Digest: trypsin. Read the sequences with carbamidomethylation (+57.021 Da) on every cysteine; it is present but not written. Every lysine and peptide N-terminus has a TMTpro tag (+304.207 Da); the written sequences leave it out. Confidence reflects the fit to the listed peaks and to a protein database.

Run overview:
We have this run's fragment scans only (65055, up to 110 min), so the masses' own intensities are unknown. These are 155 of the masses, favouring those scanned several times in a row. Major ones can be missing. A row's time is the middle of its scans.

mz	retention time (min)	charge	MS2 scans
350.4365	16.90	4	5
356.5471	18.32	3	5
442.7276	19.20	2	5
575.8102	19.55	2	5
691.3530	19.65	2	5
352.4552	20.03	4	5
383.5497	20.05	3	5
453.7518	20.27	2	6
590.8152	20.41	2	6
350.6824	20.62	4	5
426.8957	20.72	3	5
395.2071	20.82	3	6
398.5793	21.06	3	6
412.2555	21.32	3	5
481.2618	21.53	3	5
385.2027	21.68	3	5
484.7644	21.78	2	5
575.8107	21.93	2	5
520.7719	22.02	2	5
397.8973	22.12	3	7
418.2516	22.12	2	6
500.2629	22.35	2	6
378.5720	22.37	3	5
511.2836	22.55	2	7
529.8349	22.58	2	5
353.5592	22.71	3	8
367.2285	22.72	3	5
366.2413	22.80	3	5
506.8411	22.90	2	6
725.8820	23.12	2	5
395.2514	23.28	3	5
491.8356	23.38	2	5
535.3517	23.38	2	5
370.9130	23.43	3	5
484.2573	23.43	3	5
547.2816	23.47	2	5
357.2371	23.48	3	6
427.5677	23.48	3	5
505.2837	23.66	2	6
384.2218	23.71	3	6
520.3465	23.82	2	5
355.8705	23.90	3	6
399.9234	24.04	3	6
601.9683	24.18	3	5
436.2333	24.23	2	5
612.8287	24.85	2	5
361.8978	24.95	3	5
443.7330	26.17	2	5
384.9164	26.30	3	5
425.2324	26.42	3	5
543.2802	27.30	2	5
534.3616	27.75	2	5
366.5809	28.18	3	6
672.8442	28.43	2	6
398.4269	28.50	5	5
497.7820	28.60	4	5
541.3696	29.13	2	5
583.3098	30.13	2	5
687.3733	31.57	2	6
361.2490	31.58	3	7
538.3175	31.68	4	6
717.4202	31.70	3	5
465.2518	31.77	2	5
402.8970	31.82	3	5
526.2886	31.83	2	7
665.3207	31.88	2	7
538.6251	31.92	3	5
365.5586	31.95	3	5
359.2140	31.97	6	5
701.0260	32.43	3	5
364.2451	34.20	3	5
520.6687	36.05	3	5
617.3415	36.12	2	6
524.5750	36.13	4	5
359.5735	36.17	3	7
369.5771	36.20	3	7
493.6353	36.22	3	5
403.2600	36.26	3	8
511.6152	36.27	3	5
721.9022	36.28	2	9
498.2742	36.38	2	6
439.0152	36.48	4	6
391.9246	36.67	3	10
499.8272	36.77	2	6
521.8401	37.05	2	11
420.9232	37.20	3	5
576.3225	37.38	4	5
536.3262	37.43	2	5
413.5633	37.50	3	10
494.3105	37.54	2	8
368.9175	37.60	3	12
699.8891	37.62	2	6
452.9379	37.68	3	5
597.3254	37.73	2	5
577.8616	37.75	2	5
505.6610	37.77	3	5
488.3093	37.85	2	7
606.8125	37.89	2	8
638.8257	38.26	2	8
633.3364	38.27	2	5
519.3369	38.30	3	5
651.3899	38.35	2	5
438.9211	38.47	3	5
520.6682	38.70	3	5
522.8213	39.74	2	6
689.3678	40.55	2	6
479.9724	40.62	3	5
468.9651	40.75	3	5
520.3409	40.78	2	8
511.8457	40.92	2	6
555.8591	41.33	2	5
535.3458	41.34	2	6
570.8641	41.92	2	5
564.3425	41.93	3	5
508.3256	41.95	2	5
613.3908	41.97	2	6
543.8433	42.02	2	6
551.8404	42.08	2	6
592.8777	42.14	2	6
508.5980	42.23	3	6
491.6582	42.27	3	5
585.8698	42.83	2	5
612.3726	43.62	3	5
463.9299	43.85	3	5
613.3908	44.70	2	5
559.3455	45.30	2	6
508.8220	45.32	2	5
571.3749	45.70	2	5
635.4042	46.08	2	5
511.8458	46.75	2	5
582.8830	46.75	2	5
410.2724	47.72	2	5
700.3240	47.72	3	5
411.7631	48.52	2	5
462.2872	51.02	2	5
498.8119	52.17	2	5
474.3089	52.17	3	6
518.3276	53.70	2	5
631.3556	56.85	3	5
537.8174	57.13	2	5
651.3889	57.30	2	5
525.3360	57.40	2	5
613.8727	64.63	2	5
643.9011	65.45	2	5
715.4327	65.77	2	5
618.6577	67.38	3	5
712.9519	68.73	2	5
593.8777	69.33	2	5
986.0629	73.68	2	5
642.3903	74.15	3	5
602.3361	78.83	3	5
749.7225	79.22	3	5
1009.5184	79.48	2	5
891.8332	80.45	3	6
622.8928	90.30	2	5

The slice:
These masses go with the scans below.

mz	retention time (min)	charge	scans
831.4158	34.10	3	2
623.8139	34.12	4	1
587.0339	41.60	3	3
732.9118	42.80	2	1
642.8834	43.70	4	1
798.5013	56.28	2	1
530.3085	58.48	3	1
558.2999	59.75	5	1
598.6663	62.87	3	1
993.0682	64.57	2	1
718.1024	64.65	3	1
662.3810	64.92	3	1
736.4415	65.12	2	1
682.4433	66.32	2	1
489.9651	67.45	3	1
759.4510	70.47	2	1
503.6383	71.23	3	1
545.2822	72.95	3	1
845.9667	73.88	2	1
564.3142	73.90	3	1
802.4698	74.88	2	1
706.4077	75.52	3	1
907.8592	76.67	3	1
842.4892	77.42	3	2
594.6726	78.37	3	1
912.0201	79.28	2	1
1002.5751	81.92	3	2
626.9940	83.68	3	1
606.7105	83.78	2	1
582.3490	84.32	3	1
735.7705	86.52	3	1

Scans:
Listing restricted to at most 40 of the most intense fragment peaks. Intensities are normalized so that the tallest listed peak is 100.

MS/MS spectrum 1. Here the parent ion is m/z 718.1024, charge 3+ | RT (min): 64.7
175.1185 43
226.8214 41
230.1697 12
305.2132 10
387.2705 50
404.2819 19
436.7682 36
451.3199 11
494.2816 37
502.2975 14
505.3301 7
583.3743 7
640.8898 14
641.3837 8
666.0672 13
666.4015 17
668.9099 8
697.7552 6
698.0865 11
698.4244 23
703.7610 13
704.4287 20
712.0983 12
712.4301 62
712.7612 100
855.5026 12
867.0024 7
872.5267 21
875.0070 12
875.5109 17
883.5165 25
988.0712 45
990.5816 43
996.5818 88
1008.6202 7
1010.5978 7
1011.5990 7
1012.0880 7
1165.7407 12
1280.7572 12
Fragment matches: y1 (175.12) | y3 (387.27) | y4 (502.30) | y7 (872.53) | y7^2 (436.77) | y8^2 (494.28) | y12^2 (875.01) | b1 (404.28) | b2 (505.33) | b5 (1165.74) | b5^2 (583.37) | b6 (1280.76) | b6^2 (640.89) | b10^2 (883.52) | y7-NH3 (855.50) | prec-H2O^3 (712.10) | prec-NH3^3 (712.43) | tag ion (305.21) | prec-NH3^3 M+1 (712.76) | y12^2 M+1 (875.51)
Peptide candidates:
  VTIKDDTIRDVIR (99%)

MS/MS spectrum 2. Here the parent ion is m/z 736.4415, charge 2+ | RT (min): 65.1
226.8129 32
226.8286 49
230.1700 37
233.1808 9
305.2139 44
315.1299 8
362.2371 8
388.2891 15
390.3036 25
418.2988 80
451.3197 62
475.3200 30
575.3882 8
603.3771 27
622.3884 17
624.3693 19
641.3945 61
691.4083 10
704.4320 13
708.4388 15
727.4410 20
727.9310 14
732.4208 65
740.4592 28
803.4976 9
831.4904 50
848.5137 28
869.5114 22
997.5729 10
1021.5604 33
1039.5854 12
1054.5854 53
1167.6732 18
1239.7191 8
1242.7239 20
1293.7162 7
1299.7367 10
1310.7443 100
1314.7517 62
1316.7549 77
Fragment matches: y1 (451.32) | y2 (641.39) | y3 (740.46) | y4 (869.51) | y5 (997.57) | y6 (1054.59) | b1 (418.30) | b2 (475.32) | b3 (603.38) | b4 (732.42) | b5 (831.49) | b6 (1021.56) | y2-NH3 (624.37) | a1 (390.30) | a3 (575.39) | a5 (803.50) | prec-H2O^2 (727.44) | prec-NH3^2 (727.93) | GQE internal (315.13) | tag ion (305.21)
Peptide candidates:
  LGQEVW(kyn)K (90%)

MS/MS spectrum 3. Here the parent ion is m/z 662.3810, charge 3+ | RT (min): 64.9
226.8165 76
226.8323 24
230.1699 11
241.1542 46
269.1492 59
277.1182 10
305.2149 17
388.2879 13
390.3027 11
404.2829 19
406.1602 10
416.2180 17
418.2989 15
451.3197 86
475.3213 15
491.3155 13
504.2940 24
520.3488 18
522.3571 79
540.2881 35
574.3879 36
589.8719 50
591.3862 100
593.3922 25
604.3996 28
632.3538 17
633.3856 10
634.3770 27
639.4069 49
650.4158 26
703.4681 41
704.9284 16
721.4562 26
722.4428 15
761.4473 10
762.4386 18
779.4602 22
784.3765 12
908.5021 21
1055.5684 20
Fragment matches: y1 (451.32) | y2 (522.36) | y3 (593.39) | y4 (722.44) | b1 (404.28) | b2 (475.32) | b3 (574.39) | b4 (721.46) | tag ion (305.21)
Peptide candidates:
  VAVFTQGANAEAAK (99%)

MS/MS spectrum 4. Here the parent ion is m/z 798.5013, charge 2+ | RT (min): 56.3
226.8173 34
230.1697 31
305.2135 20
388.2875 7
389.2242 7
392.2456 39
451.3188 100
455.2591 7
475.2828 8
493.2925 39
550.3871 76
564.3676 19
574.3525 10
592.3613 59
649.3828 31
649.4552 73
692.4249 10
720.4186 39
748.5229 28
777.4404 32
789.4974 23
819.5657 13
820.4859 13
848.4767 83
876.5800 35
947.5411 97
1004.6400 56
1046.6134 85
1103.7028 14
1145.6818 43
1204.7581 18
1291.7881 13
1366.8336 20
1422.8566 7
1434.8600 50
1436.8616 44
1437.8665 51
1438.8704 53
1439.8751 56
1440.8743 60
Fragment matches: y1 (451.32) | y2 (550.39) | y3 (649.46) | y4 (748.52) | y5 (819.57) | y6 (876.58) | y8 (1004.64) | y9 (1103.70) | y10 (1204.76) | b1 (392.25) | b2 (493.29) | b3 (592.36) | b4 (649.38) | b5 (720.42) | b6 (777.44) | b7 (848.48) | b8 (947.54) | b9 (1046.61) | b10 (1145.68) | b2-H2O (475.28) | b3-H2O (574.35) | a3 (564.37) | a5 (692.42) | a7 (820.49) | prec-H2O^2 (789.50) | tag ion (305.21)
Peptide candidates:
  STVGAGAVVVK (99%)

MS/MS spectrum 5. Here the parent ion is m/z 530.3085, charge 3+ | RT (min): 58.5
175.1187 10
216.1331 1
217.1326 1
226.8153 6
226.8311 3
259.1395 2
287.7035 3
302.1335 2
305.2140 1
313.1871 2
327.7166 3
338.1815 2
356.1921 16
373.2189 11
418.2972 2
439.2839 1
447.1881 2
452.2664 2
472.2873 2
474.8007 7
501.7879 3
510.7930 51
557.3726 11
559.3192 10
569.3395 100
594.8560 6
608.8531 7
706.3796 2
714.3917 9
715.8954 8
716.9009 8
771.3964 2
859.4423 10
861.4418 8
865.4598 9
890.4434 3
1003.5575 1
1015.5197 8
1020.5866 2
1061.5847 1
Fragment matches: y1 (175.12) | y3 (373.22) | y4 (472.29) | y5 (569.34) | y7 (771.40) | y9 (1015.52) | b1 (418.30) | b2^2 (287.70) | b6 (1020.59) | b6^2 (510.79) | b7^2 (559.32) | b8^2 (608.85) | y2-NH3 (259.14) | y3-NH3 (356.19) | b2-NH3 (557.37) | b3-NH3^2 (327.72) | b6-NH3 (1003.56) | b6-H2O^2 (501.79) | PFSD internal (447.19) | tag ion (305.21)
Peptide candidates:
  LRPFSDPVPTR (99%)

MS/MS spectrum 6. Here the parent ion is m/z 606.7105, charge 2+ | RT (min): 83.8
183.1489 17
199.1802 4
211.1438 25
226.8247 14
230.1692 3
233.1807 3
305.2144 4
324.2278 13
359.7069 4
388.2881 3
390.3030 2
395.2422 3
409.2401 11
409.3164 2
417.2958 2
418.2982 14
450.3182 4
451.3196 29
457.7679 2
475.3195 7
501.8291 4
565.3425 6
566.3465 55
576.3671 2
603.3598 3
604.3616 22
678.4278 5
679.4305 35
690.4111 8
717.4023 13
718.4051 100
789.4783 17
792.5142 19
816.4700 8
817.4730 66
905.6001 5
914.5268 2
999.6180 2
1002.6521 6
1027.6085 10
Fragment matches: nothing assigned
Peptide candidates: unknown
A peptide near this m/z would explain some peaks: LGENVPLLIDK (3+, m/z 607.04): y1 (451.32) | b2 (475.32) | y2 (566.35) | b3 (604.36) | y3 (679.43) | b4 (718.41) | y4 (792.51) | b5 (817.47) | y5 (905.60) | b6 (914.53) | y6 (1002.65) | b7 (1027.61)

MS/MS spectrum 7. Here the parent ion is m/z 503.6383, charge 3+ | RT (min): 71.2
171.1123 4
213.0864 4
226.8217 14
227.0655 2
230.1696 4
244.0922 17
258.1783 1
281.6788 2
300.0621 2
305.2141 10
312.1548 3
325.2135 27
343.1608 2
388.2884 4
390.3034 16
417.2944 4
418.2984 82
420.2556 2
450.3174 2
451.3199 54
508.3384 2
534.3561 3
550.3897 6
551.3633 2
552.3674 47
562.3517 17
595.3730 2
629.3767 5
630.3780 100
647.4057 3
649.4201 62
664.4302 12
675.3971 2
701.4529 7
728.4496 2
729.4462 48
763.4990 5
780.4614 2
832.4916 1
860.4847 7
Fragment matches: y1 (451.32) | y2 (552.37) | y3 (649.42) | y3^2 (325.21) | y4 (780.46) | b1 (418.30) | b3 (630.38) | b4 (729.45) | b5 (860.48) | y2-H2O (534.36) | a1 (390.30) | a4 (701.45) | a5 (832.49) | PD internal (213.09) | PDV internal (312.15) | tag ion (305.21)
Peptide candidates:
  IPDVMPTK (99%)

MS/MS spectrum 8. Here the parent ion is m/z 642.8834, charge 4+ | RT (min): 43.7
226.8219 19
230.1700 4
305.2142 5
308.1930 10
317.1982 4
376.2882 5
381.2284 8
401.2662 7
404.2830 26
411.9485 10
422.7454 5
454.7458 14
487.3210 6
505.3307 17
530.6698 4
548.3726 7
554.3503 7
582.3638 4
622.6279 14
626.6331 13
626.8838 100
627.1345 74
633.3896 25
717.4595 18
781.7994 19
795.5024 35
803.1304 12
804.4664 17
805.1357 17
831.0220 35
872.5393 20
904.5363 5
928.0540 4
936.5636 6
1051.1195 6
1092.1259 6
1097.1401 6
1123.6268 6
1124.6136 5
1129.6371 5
Fragment matches: y2 (548.37) | y4^2 (401.27) | y5^3 (411.95) | y7^2 (717.46) | y9^2 (795.50) | y9^3 (530.67) | y10^2 (831.02) | y10^3 (554.35) | y11^2 (904.54) | b1 (404.28) | b2 (505.33) | b3 (633.39) | y11-CH4SO^2 (872.54) | b2-H2O (487.32) | a1 (376.29) | prec-CH4SO^4 (626.88) | tag ion (305.21) | prec-CH4SO^4 M+1 (627.13)
Peptide candidates:
  VTQQM(ox)AGVAEKPRPK (99%)

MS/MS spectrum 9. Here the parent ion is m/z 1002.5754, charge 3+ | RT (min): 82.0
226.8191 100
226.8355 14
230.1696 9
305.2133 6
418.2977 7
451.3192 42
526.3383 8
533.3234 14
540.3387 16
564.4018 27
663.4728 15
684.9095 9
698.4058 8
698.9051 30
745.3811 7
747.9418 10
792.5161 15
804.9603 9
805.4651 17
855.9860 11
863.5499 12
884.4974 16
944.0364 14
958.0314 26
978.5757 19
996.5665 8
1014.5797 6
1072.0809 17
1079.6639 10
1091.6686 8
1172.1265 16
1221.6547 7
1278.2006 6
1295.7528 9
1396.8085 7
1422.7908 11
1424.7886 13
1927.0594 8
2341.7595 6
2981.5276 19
Fragment matches: y1 (451.32) | y2 (564.40) | y3 (663.47) | y4 (792.52) | y5 (863.55) | y6 (978.58) | y7 (1091.67) | y9 (1295.75) | y15 (1927.06) | b1 (418.30) | b2 (533.32) | b4 (1079.66) | b4^2 (540.34) | b7 (1396.81) | b7^2 (698.91) | b9^2 (805.47) | b10^2 (855.99) | b11^2 (884.50) | b12^2 (958.03) | b13^2 (1014.58) | b14^2 (1072.08) | b16^2 (1172.13) | b17^2 (1221.65) | b18^2 (1278.20) | prec-H2O^3 (996.57) | tag ion (305.21)
Peptide candidates:
  LDNKPGYVNTGFIDAEVLK (65%)
  IDNKPGYVNTGFIDAEVLK (35%)
The I/L forms fit the peaks equally well.

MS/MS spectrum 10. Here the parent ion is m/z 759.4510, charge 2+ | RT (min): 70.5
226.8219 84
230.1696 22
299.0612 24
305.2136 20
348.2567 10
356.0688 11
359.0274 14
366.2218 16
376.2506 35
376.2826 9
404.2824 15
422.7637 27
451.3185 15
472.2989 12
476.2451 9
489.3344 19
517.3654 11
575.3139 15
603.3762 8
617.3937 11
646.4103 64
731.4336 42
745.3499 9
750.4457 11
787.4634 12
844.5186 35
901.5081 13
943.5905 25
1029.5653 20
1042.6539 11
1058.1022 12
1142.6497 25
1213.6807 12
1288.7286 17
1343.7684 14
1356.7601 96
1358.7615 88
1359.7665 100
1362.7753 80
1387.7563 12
Fragment matches: y4 (476.25) | y5 (575.31) | y7 (787.46) | y8 (901.51) | y9 (1029.57) | y10 (1142.65) | b1 (376.25) | b2 (489.33) | b3 (617.39) | b4 (731.43) | b5 (844.52) | b6 (943.59) | b7 (1042.65) | a1 (348.26) | prec-H2O^2 (750.45) | tag ion (305.21)
Peptide candidates:
  ALQNLVVVSDR (99%)

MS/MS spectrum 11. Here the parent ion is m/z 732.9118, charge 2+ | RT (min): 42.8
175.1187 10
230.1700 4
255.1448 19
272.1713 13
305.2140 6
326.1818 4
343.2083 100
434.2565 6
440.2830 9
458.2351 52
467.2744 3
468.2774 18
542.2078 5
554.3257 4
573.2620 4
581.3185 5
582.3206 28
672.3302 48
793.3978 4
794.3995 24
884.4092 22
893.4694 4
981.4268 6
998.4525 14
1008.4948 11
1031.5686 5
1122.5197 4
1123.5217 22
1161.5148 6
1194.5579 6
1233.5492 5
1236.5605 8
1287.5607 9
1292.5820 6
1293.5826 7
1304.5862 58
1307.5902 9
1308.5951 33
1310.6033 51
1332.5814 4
Fragment matches: nothing assigned
Peptide candidates: no confident match

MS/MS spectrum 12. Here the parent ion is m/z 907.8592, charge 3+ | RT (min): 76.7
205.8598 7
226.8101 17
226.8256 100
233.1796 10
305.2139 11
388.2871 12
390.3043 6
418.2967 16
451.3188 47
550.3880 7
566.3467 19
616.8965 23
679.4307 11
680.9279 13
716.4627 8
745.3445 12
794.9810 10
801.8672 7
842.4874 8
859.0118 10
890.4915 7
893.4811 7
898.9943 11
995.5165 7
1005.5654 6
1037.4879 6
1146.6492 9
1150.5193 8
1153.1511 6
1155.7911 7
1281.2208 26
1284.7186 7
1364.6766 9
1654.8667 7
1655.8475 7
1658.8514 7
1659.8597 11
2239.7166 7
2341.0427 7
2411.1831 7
Fragment matches: y1 (451.32) | y2 (566.35) | y3 (679.43) | y4 (842.49) | y5 (1005.57) | b1 (418.30) | b6^2 (616.90) | b7^2 (680.93) | b9^2 (794.98) | b10^2 (859.01) | a1 (390.30) | tag ion (305.21)
Peptide candidates:
  LGIKPDQVEQYYIDK (99%)

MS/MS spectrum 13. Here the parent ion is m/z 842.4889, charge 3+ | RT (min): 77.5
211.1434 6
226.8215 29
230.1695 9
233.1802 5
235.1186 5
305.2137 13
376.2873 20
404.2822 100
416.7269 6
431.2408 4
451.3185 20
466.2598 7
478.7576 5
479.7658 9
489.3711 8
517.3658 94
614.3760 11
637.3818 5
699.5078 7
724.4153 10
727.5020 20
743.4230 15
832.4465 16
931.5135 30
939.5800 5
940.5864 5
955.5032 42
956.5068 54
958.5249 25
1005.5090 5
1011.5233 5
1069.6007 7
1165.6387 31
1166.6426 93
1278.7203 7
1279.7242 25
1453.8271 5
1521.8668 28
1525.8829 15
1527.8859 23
Fragment matches: y1 (451.32) | y3 (637.38) | y4 (724.42) | y5^2 (431.24) | y6 (958.52) | y6^2 (479.77) | b1 (404.28) | b5 (832.45) | b6 (931.51) | a1 (376.29) | tag ion (305.21)
Peptide candidates:
  VNANEVPLIVTIPHSGEK (90%)

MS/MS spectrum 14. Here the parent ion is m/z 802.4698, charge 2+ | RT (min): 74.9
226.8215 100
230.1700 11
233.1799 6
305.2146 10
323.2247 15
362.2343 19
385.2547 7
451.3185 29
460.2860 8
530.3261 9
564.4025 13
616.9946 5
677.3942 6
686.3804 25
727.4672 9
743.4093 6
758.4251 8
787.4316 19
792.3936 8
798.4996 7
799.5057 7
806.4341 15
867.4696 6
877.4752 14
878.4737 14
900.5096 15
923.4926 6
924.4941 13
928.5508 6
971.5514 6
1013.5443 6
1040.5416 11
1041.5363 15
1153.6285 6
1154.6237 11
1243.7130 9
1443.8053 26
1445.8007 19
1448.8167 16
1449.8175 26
Fragment matches: y1 (451.32) | y2 (564.40) | y3 (727.47) | y4 (798.50) | b1 (362.23) | b3 (530.33) | b4 (677.39) | b5 (806.43) | b6 (877.48) | b7 (1040.54) | b8 (1153.63) | tag ion (305.21) | b6 M+1 (878.47)
Peptide candidates:
  GPAFEAYLK (99%)

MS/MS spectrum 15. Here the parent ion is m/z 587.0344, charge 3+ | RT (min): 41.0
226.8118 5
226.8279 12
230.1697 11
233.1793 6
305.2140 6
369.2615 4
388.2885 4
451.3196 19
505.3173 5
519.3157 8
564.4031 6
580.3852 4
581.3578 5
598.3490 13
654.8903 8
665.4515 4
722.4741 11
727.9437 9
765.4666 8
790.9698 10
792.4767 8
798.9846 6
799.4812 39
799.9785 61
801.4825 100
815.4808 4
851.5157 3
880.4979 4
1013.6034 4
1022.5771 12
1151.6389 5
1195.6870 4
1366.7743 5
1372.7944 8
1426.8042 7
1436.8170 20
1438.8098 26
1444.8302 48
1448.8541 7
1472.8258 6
Fragment matches: y1 (451.32) | y2 (564.40) | y3 (665.45) | y4 (722.47) | y5 (851.52) | y7 (1022.58) | b1^2 (369.26) | b4^2 (519.32) | b6 (1195.69) | b6^2 (598.35) | b7^2 (654.89) | prec-NH3^3 (581.36) | tag ion (305.21)
Peptide candidates:
  KGNEGTIK (95%)

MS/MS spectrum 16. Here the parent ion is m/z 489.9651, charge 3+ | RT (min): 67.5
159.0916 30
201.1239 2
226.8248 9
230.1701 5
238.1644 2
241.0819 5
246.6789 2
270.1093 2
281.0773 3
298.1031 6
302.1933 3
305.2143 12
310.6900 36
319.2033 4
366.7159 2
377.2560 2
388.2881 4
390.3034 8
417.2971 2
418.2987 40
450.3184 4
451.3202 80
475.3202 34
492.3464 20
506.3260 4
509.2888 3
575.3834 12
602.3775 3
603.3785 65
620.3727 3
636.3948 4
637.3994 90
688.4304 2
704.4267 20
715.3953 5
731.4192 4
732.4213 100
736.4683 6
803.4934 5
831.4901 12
Against scan 2, the neutral mass is about 3.99 Da lighter. Recurring here: that scan's b1, b2, b3, b4, b5 and y1. Moved by the same mass: scan 2's y2 to 637.40, y3 to 736.47.
Fragment matches: y1 (451.32) | y2 (637.40) | y2^2 (319.20) | y3 (736.47) | b1 (418.30) | b2 (475.32) | b3 (603.38) | b4 (732.42) | b5 (831.49) | y2-NH3 (620.37) | y2-NH3^2 (310.69) | b4-NH3 (715.40) | a1 (390.30) | a3 (575.38) | a4 (704.43) | a5 (803.49) | imm(W) (159.09) | tag ion (305.21)
Peptide candidates:
  LGQEVWK (99%)

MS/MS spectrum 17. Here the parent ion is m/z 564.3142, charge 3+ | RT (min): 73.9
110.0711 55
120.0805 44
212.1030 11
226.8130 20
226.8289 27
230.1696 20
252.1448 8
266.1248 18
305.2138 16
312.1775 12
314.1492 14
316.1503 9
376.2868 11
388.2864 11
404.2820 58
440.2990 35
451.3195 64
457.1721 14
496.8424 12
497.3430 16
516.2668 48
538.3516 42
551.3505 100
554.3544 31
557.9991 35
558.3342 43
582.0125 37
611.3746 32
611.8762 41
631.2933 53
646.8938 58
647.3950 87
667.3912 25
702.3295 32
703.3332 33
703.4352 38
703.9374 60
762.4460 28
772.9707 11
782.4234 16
Fragment matches: y1 (451.32) | y2 (538.35) | y3 (667.39) | y4 (782.42) | b1 (404.28) | b2 (551.35) | b4 (762.45) | a1 (376.29) | imm(F) (120.08) | tag ion (305.21)
Peptide candidates:
  VFPNFDESK (99%)

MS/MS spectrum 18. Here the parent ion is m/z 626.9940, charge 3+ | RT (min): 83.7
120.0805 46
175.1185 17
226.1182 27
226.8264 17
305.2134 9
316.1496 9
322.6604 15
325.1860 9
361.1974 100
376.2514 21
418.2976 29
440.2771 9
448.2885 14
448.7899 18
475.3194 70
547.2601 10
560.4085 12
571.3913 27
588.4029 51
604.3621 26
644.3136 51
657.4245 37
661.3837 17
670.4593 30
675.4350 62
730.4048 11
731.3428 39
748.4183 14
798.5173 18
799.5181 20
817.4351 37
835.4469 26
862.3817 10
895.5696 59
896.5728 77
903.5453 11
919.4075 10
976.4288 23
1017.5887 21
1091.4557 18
Fragment matches: y1 (175.12) | y2 (361.20) | y4 (547.26) | y5 (644.31) | y5^2 (322.66) | y6 (731.34) | y7 (862.38) | y8 (919.41) | y9 (976.43) | y10 (1091.46) | b1 (418.30) | b2 (475.32) | b3 (588.40) | b4 (675.44) | b6 (903.55) | b8 (1017.59) | b4-H2O (657.42) | a3 (560.41) | SLD internal (316.15) | tag ion (305.21)
Peptide candidates:
  IGLSLDGGMSPADWR (99%)
Probable co-eluting peptide: AVEGSSFPQVALLVR (3+, m/z 626.37): y5 (571.39) | b3 (604.36) | b4 (661.38) | y6 (670.46) | b5 (748.42) | y7 (798.52) | b6 (835.45) | y8 (895.57)

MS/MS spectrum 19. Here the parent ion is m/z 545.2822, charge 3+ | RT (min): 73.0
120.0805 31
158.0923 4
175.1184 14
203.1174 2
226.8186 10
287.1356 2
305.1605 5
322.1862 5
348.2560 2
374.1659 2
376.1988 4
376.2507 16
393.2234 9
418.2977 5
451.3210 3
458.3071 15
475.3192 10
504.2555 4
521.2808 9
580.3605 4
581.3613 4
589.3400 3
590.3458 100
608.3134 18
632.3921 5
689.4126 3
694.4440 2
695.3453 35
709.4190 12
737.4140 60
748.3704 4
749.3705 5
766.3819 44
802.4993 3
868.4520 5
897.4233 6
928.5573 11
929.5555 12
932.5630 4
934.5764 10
Fragment matches: y1 (175.12) | y2 (322.19) | y3 (393.22) | y4 (521.28) | y5 (608.31) | y6 (695.35) | y7 (766.38) | y8 (897.42) | b1 (376.25) | b2 (475.32) | b3 (590.35) | b4 (737.41) | b5 (868.45) | y1-NH3 (158.09) | y2-NH3 (305.16) | y3-NH3 (376.20) | y4-NH3 (504.26) | y7-H2O (748.37) | a1 (348.26) | a4 (709.42) | SQA internal (287.14) | ASSQ internal (374.17) | imm(F) (120.08)
Peptide candidates:
  AVDFMASSQAFR (99%)

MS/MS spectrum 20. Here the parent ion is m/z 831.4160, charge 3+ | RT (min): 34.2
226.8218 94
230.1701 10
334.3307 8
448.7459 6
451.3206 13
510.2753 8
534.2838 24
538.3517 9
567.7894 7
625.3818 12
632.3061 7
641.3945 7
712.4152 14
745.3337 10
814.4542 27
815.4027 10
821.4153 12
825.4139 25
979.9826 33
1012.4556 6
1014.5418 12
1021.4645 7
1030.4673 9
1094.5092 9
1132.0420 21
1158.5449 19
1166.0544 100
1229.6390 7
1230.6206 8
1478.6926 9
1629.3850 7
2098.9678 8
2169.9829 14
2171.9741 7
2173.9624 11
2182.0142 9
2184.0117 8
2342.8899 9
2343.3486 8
Fragment matches: y1 (451.32) | y2 (538.35) | y3 (625.38) | y4 (712.42) | y8 (1014.54) | y10 (1229.64) | y13^2 (815.40) | y16^2 (979.98) | b2 (534.28) | b6^2 (510.28) | b7^2 (567.79) | b8^2 (632.31) | b10 (1478.69) | b17^2 (1021.46) | b17-H2O^2 (1012.46) | prec-H2O^3 (825.41)
Peptide candidates:
  NDSIERDESQGGSTSSSK (99%)

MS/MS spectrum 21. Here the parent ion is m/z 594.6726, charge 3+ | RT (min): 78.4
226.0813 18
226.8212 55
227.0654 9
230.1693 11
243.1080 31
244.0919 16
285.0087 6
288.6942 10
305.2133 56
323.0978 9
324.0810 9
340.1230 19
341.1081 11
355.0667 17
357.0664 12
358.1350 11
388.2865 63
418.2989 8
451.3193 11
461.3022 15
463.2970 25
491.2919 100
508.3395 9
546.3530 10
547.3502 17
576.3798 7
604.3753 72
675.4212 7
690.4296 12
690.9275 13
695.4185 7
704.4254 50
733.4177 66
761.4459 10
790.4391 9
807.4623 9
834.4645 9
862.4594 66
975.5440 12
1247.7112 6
Fragment matches: y4 (807.46) | b1 (491.29) | b2 (604.38) | b3 (733.42) | b4 (862.46) | b5 (975.54) | b6^2 (704.43) | b7^2 (761.45) | y2-H2O (243.11) | y2-NH3 (244.09) | y3-NH3 (358.14) | y4-NH3 (790.44) | b6-H2O^2 (695.42) | a1 (463.30) | a2 (576.38) | a4 (834.46) | KN internal (547.35) | tag ion (305.21)
Peptide candidates:
  WLEELKNQN (99%)

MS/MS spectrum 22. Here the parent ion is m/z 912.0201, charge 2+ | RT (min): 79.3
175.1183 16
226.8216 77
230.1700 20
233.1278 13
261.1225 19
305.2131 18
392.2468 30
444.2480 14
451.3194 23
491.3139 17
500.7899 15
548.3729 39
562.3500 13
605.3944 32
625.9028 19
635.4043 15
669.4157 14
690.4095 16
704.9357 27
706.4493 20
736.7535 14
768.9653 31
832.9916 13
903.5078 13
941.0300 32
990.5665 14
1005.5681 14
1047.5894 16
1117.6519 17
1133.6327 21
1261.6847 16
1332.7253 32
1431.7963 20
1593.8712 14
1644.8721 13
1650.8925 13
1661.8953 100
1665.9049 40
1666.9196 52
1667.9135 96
Fragment matches: y1 (175.12) | y9 (1005.57) | y10 (1133.63) | y11 (1261.68) | y12 (1332.73) | y13 (1431.80) | b1 (392.25) | b2 (491.31) | b3 (562.35) | b4 (690.41) | b8 (1117.65) | prec-NH3^2 (903.51) | tag ion (305.21)
Peptide candidates:
  SVAQQSLVLFAAER (99%)

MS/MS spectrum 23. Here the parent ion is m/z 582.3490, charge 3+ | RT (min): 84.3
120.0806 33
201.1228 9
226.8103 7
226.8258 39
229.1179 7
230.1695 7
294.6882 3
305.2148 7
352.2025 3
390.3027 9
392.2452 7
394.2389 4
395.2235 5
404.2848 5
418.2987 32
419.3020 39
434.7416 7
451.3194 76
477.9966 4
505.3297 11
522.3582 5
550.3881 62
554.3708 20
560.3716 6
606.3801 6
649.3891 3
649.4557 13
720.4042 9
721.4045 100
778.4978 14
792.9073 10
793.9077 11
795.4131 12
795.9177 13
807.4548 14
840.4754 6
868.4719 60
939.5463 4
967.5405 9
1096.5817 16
Fragment matches: y1 (451.32) | y2 (550.39) | y3 (649.46) | y4 (778.50) | b1 (392.25) | b2 (505.33) | b3 (606.38) | b4 (721.40) | b5 (868.47) | b6 (967.54) | b7 (1096.58) | a5 (840.48) | a6 (939.55) | VE-CO internal (201.12) | VE internal (229.12) | imm(F) (120.08) | tag ion (305.21)
Peptide candidates:
  SITDFVEVVK (99%)

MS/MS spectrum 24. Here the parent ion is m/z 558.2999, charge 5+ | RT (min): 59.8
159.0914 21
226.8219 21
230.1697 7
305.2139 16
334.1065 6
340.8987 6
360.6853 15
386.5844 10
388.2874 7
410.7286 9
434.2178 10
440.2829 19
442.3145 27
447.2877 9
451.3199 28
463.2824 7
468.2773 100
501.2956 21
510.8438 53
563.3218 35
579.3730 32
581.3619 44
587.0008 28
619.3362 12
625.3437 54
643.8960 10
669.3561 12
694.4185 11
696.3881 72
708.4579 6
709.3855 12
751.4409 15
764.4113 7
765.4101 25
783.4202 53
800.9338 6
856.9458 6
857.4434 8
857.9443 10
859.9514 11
Fragment matches: y1 (451.32) | y2^2 (442.31) | y3^2 (510.84) | y3^3 (340.90) | y4^2 (579.37) | y4^3 (386.58) | y5^2 (643.90) | y6^2 (694.42) | y6^3 (463.28) | y7^2 (751.44) | y7^3 (501.30) | y8^3 (563.32) | y9^3 (587.00) | y10^3 (625.34) | b1 (468.28) | b2 (581.36) | b3 (696.39) | b4 (783.42) | b4-H2O (765.41) | a1 (440.28) | DSM internal (334.11) | imm(W) (159.09) | tag ion (305.21)
Peptide candidates:
  YLDSMDAWNTEHHKK (99%)

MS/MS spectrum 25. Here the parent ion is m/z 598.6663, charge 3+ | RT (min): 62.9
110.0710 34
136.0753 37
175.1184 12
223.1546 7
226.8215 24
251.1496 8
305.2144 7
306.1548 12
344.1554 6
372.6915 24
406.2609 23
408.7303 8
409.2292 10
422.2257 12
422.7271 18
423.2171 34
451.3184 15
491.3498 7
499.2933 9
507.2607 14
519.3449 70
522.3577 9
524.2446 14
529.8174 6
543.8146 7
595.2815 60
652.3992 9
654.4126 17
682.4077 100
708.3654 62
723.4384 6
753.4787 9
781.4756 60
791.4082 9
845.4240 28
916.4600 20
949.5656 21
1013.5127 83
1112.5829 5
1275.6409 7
Fragment matches: y1 (175.12) | y4 (524.24) | y5 (595.28) | y6 (708.37) | y7 (845.42) | y7^2 (423.22) | y8 (916.46) | y9 (1013.51) | y9^2 (507.26) | y10 (1112.58) | y11 (1275.64) | b1 (406.26) | b2 (519.34) | b3 (682.41) | b4 (781.48) | b6 (949.57) | b7^2 (543.81) | y3-NH3 (344.16) | a2 (491.35) | a3 (654.41) | a4 (753.48) | HL-CO internal (223.15) | HL internal (251.15) | PAH internal (306.15) | imm(H) (110.07) | imm(Y) (136.08) | tag ion (305.21)
Peptide candidates:
  TIYVPAHLAYGER (99%)

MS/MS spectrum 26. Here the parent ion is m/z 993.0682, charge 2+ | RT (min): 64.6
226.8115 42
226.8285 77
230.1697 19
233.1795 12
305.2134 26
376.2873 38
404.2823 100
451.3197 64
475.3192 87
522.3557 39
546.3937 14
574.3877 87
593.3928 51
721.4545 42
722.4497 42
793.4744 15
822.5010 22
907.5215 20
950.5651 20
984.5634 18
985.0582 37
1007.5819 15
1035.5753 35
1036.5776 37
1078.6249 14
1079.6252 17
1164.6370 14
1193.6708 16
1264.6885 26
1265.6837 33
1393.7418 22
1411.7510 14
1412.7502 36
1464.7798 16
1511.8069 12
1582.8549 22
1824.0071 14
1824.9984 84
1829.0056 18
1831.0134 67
The same neutral mass as scan 3, in a different charge state and at about the same time. Recurring here: that scan's b1, b2, b3, b4, y1, y2 and y3.
Fragment matches: y1 (451.32) | y2 (522.36) | y3 (593.39) | y5 (793.47) | y6 (907.52) | y8 (1035.58) | y10 (1264.69) | y11 (1411.75) | b1 (404.28) | b2 (475.32) | b3 (574.39) | b4 (721.45) | b5 (822.50) | b6 (950.57) | b7 (1007.58) | b8 (1078.62) | y11-H2O (1393.74) | a1 (376.29) | a3 (546.39) | prec-NH3^2 (984.56) | tag ion (305.21) | prec-NH3^2 M+1 (985.06) | y8 M+1 (1036.58) | b8 M+1 (1079.63) | y10 M+1 (1265.68)
Peptide candidates:
  VAVFTQGANAEAAK (99%)

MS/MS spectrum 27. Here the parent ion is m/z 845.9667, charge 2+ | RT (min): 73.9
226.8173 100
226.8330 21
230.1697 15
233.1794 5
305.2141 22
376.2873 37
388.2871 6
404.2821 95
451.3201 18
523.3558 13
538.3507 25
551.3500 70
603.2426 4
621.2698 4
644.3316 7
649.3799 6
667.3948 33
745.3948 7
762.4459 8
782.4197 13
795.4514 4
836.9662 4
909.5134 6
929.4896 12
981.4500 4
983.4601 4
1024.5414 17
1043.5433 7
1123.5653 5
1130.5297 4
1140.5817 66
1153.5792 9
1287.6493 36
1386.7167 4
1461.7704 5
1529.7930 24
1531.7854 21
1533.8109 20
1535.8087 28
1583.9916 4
Same neutral mass as scan 17, in a different charge state and at about the same time. Recurring here: that scan's b1, b2, b4, y1, y2, y3 and y4.
Fragment matches: y1 (451.32) | y2 (538.35) | y3 (667.39) | y4 (782.42) | y5 (929.49) | y7 (1140.58) | y8 (1287.65) | y8^2 (644.33) | b1 (404.28) | b2 (551.35) | b4 (762.45) | b5 (909.51) | b6 (1024.54) | b7 (1153.58) | y3-H2O (649.38) | y7-NH3 (1123.57) | a1 (376.29) | a2 (523.36) | prec-H2O^2 (836.97) | PNFDE internal (603.24) | tag ion (305.21)
Peptide candidates:
  VFPNFDESK (99%)

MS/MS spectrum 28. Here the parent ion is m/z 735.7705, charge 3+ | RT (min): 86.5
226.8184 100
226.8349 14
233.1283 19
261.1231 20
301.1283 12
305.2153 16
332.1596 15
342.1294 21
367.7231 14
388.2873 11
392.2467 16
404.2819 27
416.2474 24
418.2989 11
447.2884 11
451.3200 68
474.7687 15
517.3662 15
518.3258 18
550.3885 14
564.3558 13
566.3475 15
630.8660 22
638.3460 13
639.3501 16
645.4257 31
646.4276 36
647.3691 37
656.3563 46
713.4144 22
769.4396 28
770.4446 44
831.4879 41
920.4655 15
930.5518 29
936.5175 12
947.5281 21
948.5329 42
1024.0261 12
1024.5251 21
Fragment matches: y1 (451.32) | y4^2 (367.72) | y6 (948.53) | y6^2 (474.77) | b1 (418.30) | b3 (647.37) | b5 (831.49) | b6 (930.55) | tag ion (305.22)
Peptide candidates:
  LDNIAVITIDVPGEK (99%)
Probable co-eluting peptide: SYTLPSLPYAYDALEPHFDK (4+, m/z 734.64): y2 (566.35) | b3 (656.36) | y3 (713.41) | b4 (769.44) | y5 (947.53)

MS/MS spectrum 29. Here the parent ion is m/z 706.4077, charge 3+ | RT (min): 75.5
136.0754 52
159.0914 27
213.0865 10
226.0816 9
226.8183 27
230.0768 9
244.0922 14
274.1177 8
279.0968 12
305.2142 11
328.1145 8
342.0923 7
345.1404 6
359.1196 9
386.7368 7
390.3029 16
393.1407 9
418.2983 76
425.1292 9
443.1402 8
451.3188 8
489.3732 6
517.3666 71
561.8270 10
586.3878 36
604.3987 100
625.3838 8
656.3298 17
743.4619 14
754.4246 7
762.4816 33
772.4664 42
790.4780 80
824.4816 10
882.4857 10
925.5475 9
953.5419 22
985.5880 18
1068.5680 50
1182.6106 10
Fragment matches: y1 (451.32) | y3 (625.38) | y4 (754.42) | y5 (882.49) | b1 (418.30) | b4 (743.46) | b6 (985.59) | b7^2 (561.83) | a1 (390.30) | tag ion (305.21)
Peptide candidates:
  LPIDIEHLQESSK (99%)

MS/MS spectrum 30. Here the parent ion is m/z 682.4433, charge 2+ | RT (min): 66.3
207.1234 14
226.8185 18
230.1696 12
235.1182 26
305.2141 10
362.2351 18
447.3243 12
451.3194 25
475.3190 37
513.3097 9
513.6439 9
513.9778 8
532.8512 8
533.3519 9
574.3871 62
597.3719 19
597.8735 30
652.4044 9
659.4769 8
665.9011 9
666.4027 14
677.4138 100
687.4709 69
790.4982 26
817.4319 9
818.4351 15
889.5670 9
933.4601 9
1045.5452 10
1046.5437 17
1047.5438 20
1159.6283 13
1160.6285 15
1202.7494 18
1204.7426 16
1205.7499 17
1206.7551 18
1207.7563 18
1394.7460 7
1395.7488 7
Fragment matches: y1 (451.32) | y3 (677.41) | y4 (790.50) | y5 (889.57) | b1 (362.24) | b2 (475.32) | b3 (574.39) | b4 (687.47) | a2 (447.32) | a4 (659.48) | tag ion (305.21)
Peptide candidates:
  GIVLPEK (99%)

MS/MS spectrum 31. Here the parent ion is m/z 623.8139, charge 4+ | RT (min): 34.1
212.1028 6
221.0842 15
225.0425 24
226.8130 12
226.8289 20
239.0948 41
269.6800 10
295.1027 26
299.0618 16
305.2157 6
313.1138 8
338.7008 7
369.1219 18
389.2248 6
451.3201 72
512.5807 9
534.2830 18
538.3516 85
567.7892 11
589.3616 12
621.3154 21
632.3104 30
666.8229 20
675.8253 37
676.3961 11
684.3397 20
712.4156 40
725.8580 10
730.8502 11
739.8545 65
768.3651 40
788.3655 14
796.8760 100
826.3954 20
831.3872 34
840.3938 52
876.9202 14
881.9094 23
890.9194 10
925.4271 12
Same neutral mass as scan 20, at another charge and at about the same time. Shared peaks include that scan's b2, b7^2, b8^2, y1, y2 and y4.
Fragment matches: y1 (451.32) | y2 (538.35) | y2^2 (269.68) | y4 (712.42) | b2 (534.28) | b3 (621.32) | b7^2 (567.79) | b8^2 (632.31) | b9^2 (675.83) | b10^2 (739.85) | b11^2 (768.37) | b12^2 (796.88) | b13^2 (840.39) | b14^2 (890.92) | b9-H2O^2 (666.82) | b10-H2O^2 (730.85) | b12-NH3^2 (788.37) | b13-H2O^2 (831.39) | b14-H2O^2 (881.91) | b15-H2O^2 (925.43) | tag ion (305.22)
Peptide candidates:
  NDSIERDESQGGSTSSSK (99%)

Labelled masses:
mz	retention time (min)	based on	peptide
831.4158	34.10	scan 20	NDSIERDESQGGSTSSSK
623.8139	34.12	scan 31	NDSIERDESQGGSTSSSK
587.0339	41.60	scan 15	KGNEGTIK
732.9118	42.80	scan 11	unknown
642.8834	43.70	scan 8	VTQQM(ox)AGVAEKPRPK
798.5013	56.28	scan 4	STVGAGAVVVK
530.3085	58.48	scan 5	LRPFSDPVPTR
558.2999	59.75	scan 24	YLDSMDAWNTEHHKK
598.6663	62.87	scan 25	TIYVPAHLAYGER
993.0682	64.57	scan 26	VAVFTQGANAEAAK
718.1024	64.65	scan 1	VTIKDDTIRDVIR
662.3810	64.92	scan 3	VAVFTQGANAEAAK
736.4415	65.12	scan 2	LGQEVW(kyn)K
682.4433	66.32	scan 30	GIVLPEK
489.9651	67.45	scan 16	LGQEVWK
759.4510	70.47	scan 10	ALQNLVVVSDR
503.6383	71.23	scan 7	IPDVMPTK
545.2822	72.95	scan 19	AVDFMASSQAFR
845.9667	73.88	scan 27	VFPNFDESK
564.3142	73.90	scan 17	VFPNFDESK
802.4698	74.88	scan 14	GPAFEAYLK
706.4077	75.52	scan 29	LPIDIEHLQESSK
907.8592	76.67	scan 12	LGIKPDQVEQYYIDK
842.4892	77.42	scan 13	VNANEVPLIVTIPHSGEK
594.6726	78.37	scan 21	WLEELKNQN
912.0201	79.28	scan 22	SVAQQSLVLFAAER
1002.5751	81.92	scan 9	LDNKPGYVNTGFIDAEVLK (I or L uncertain)
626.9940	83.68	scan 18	IGLSLDGGMSPADWR
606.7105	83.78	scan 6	unknown
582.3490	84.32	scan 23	SITDFVEVVK
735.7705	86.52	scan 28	LDNIAVITIDVPGEK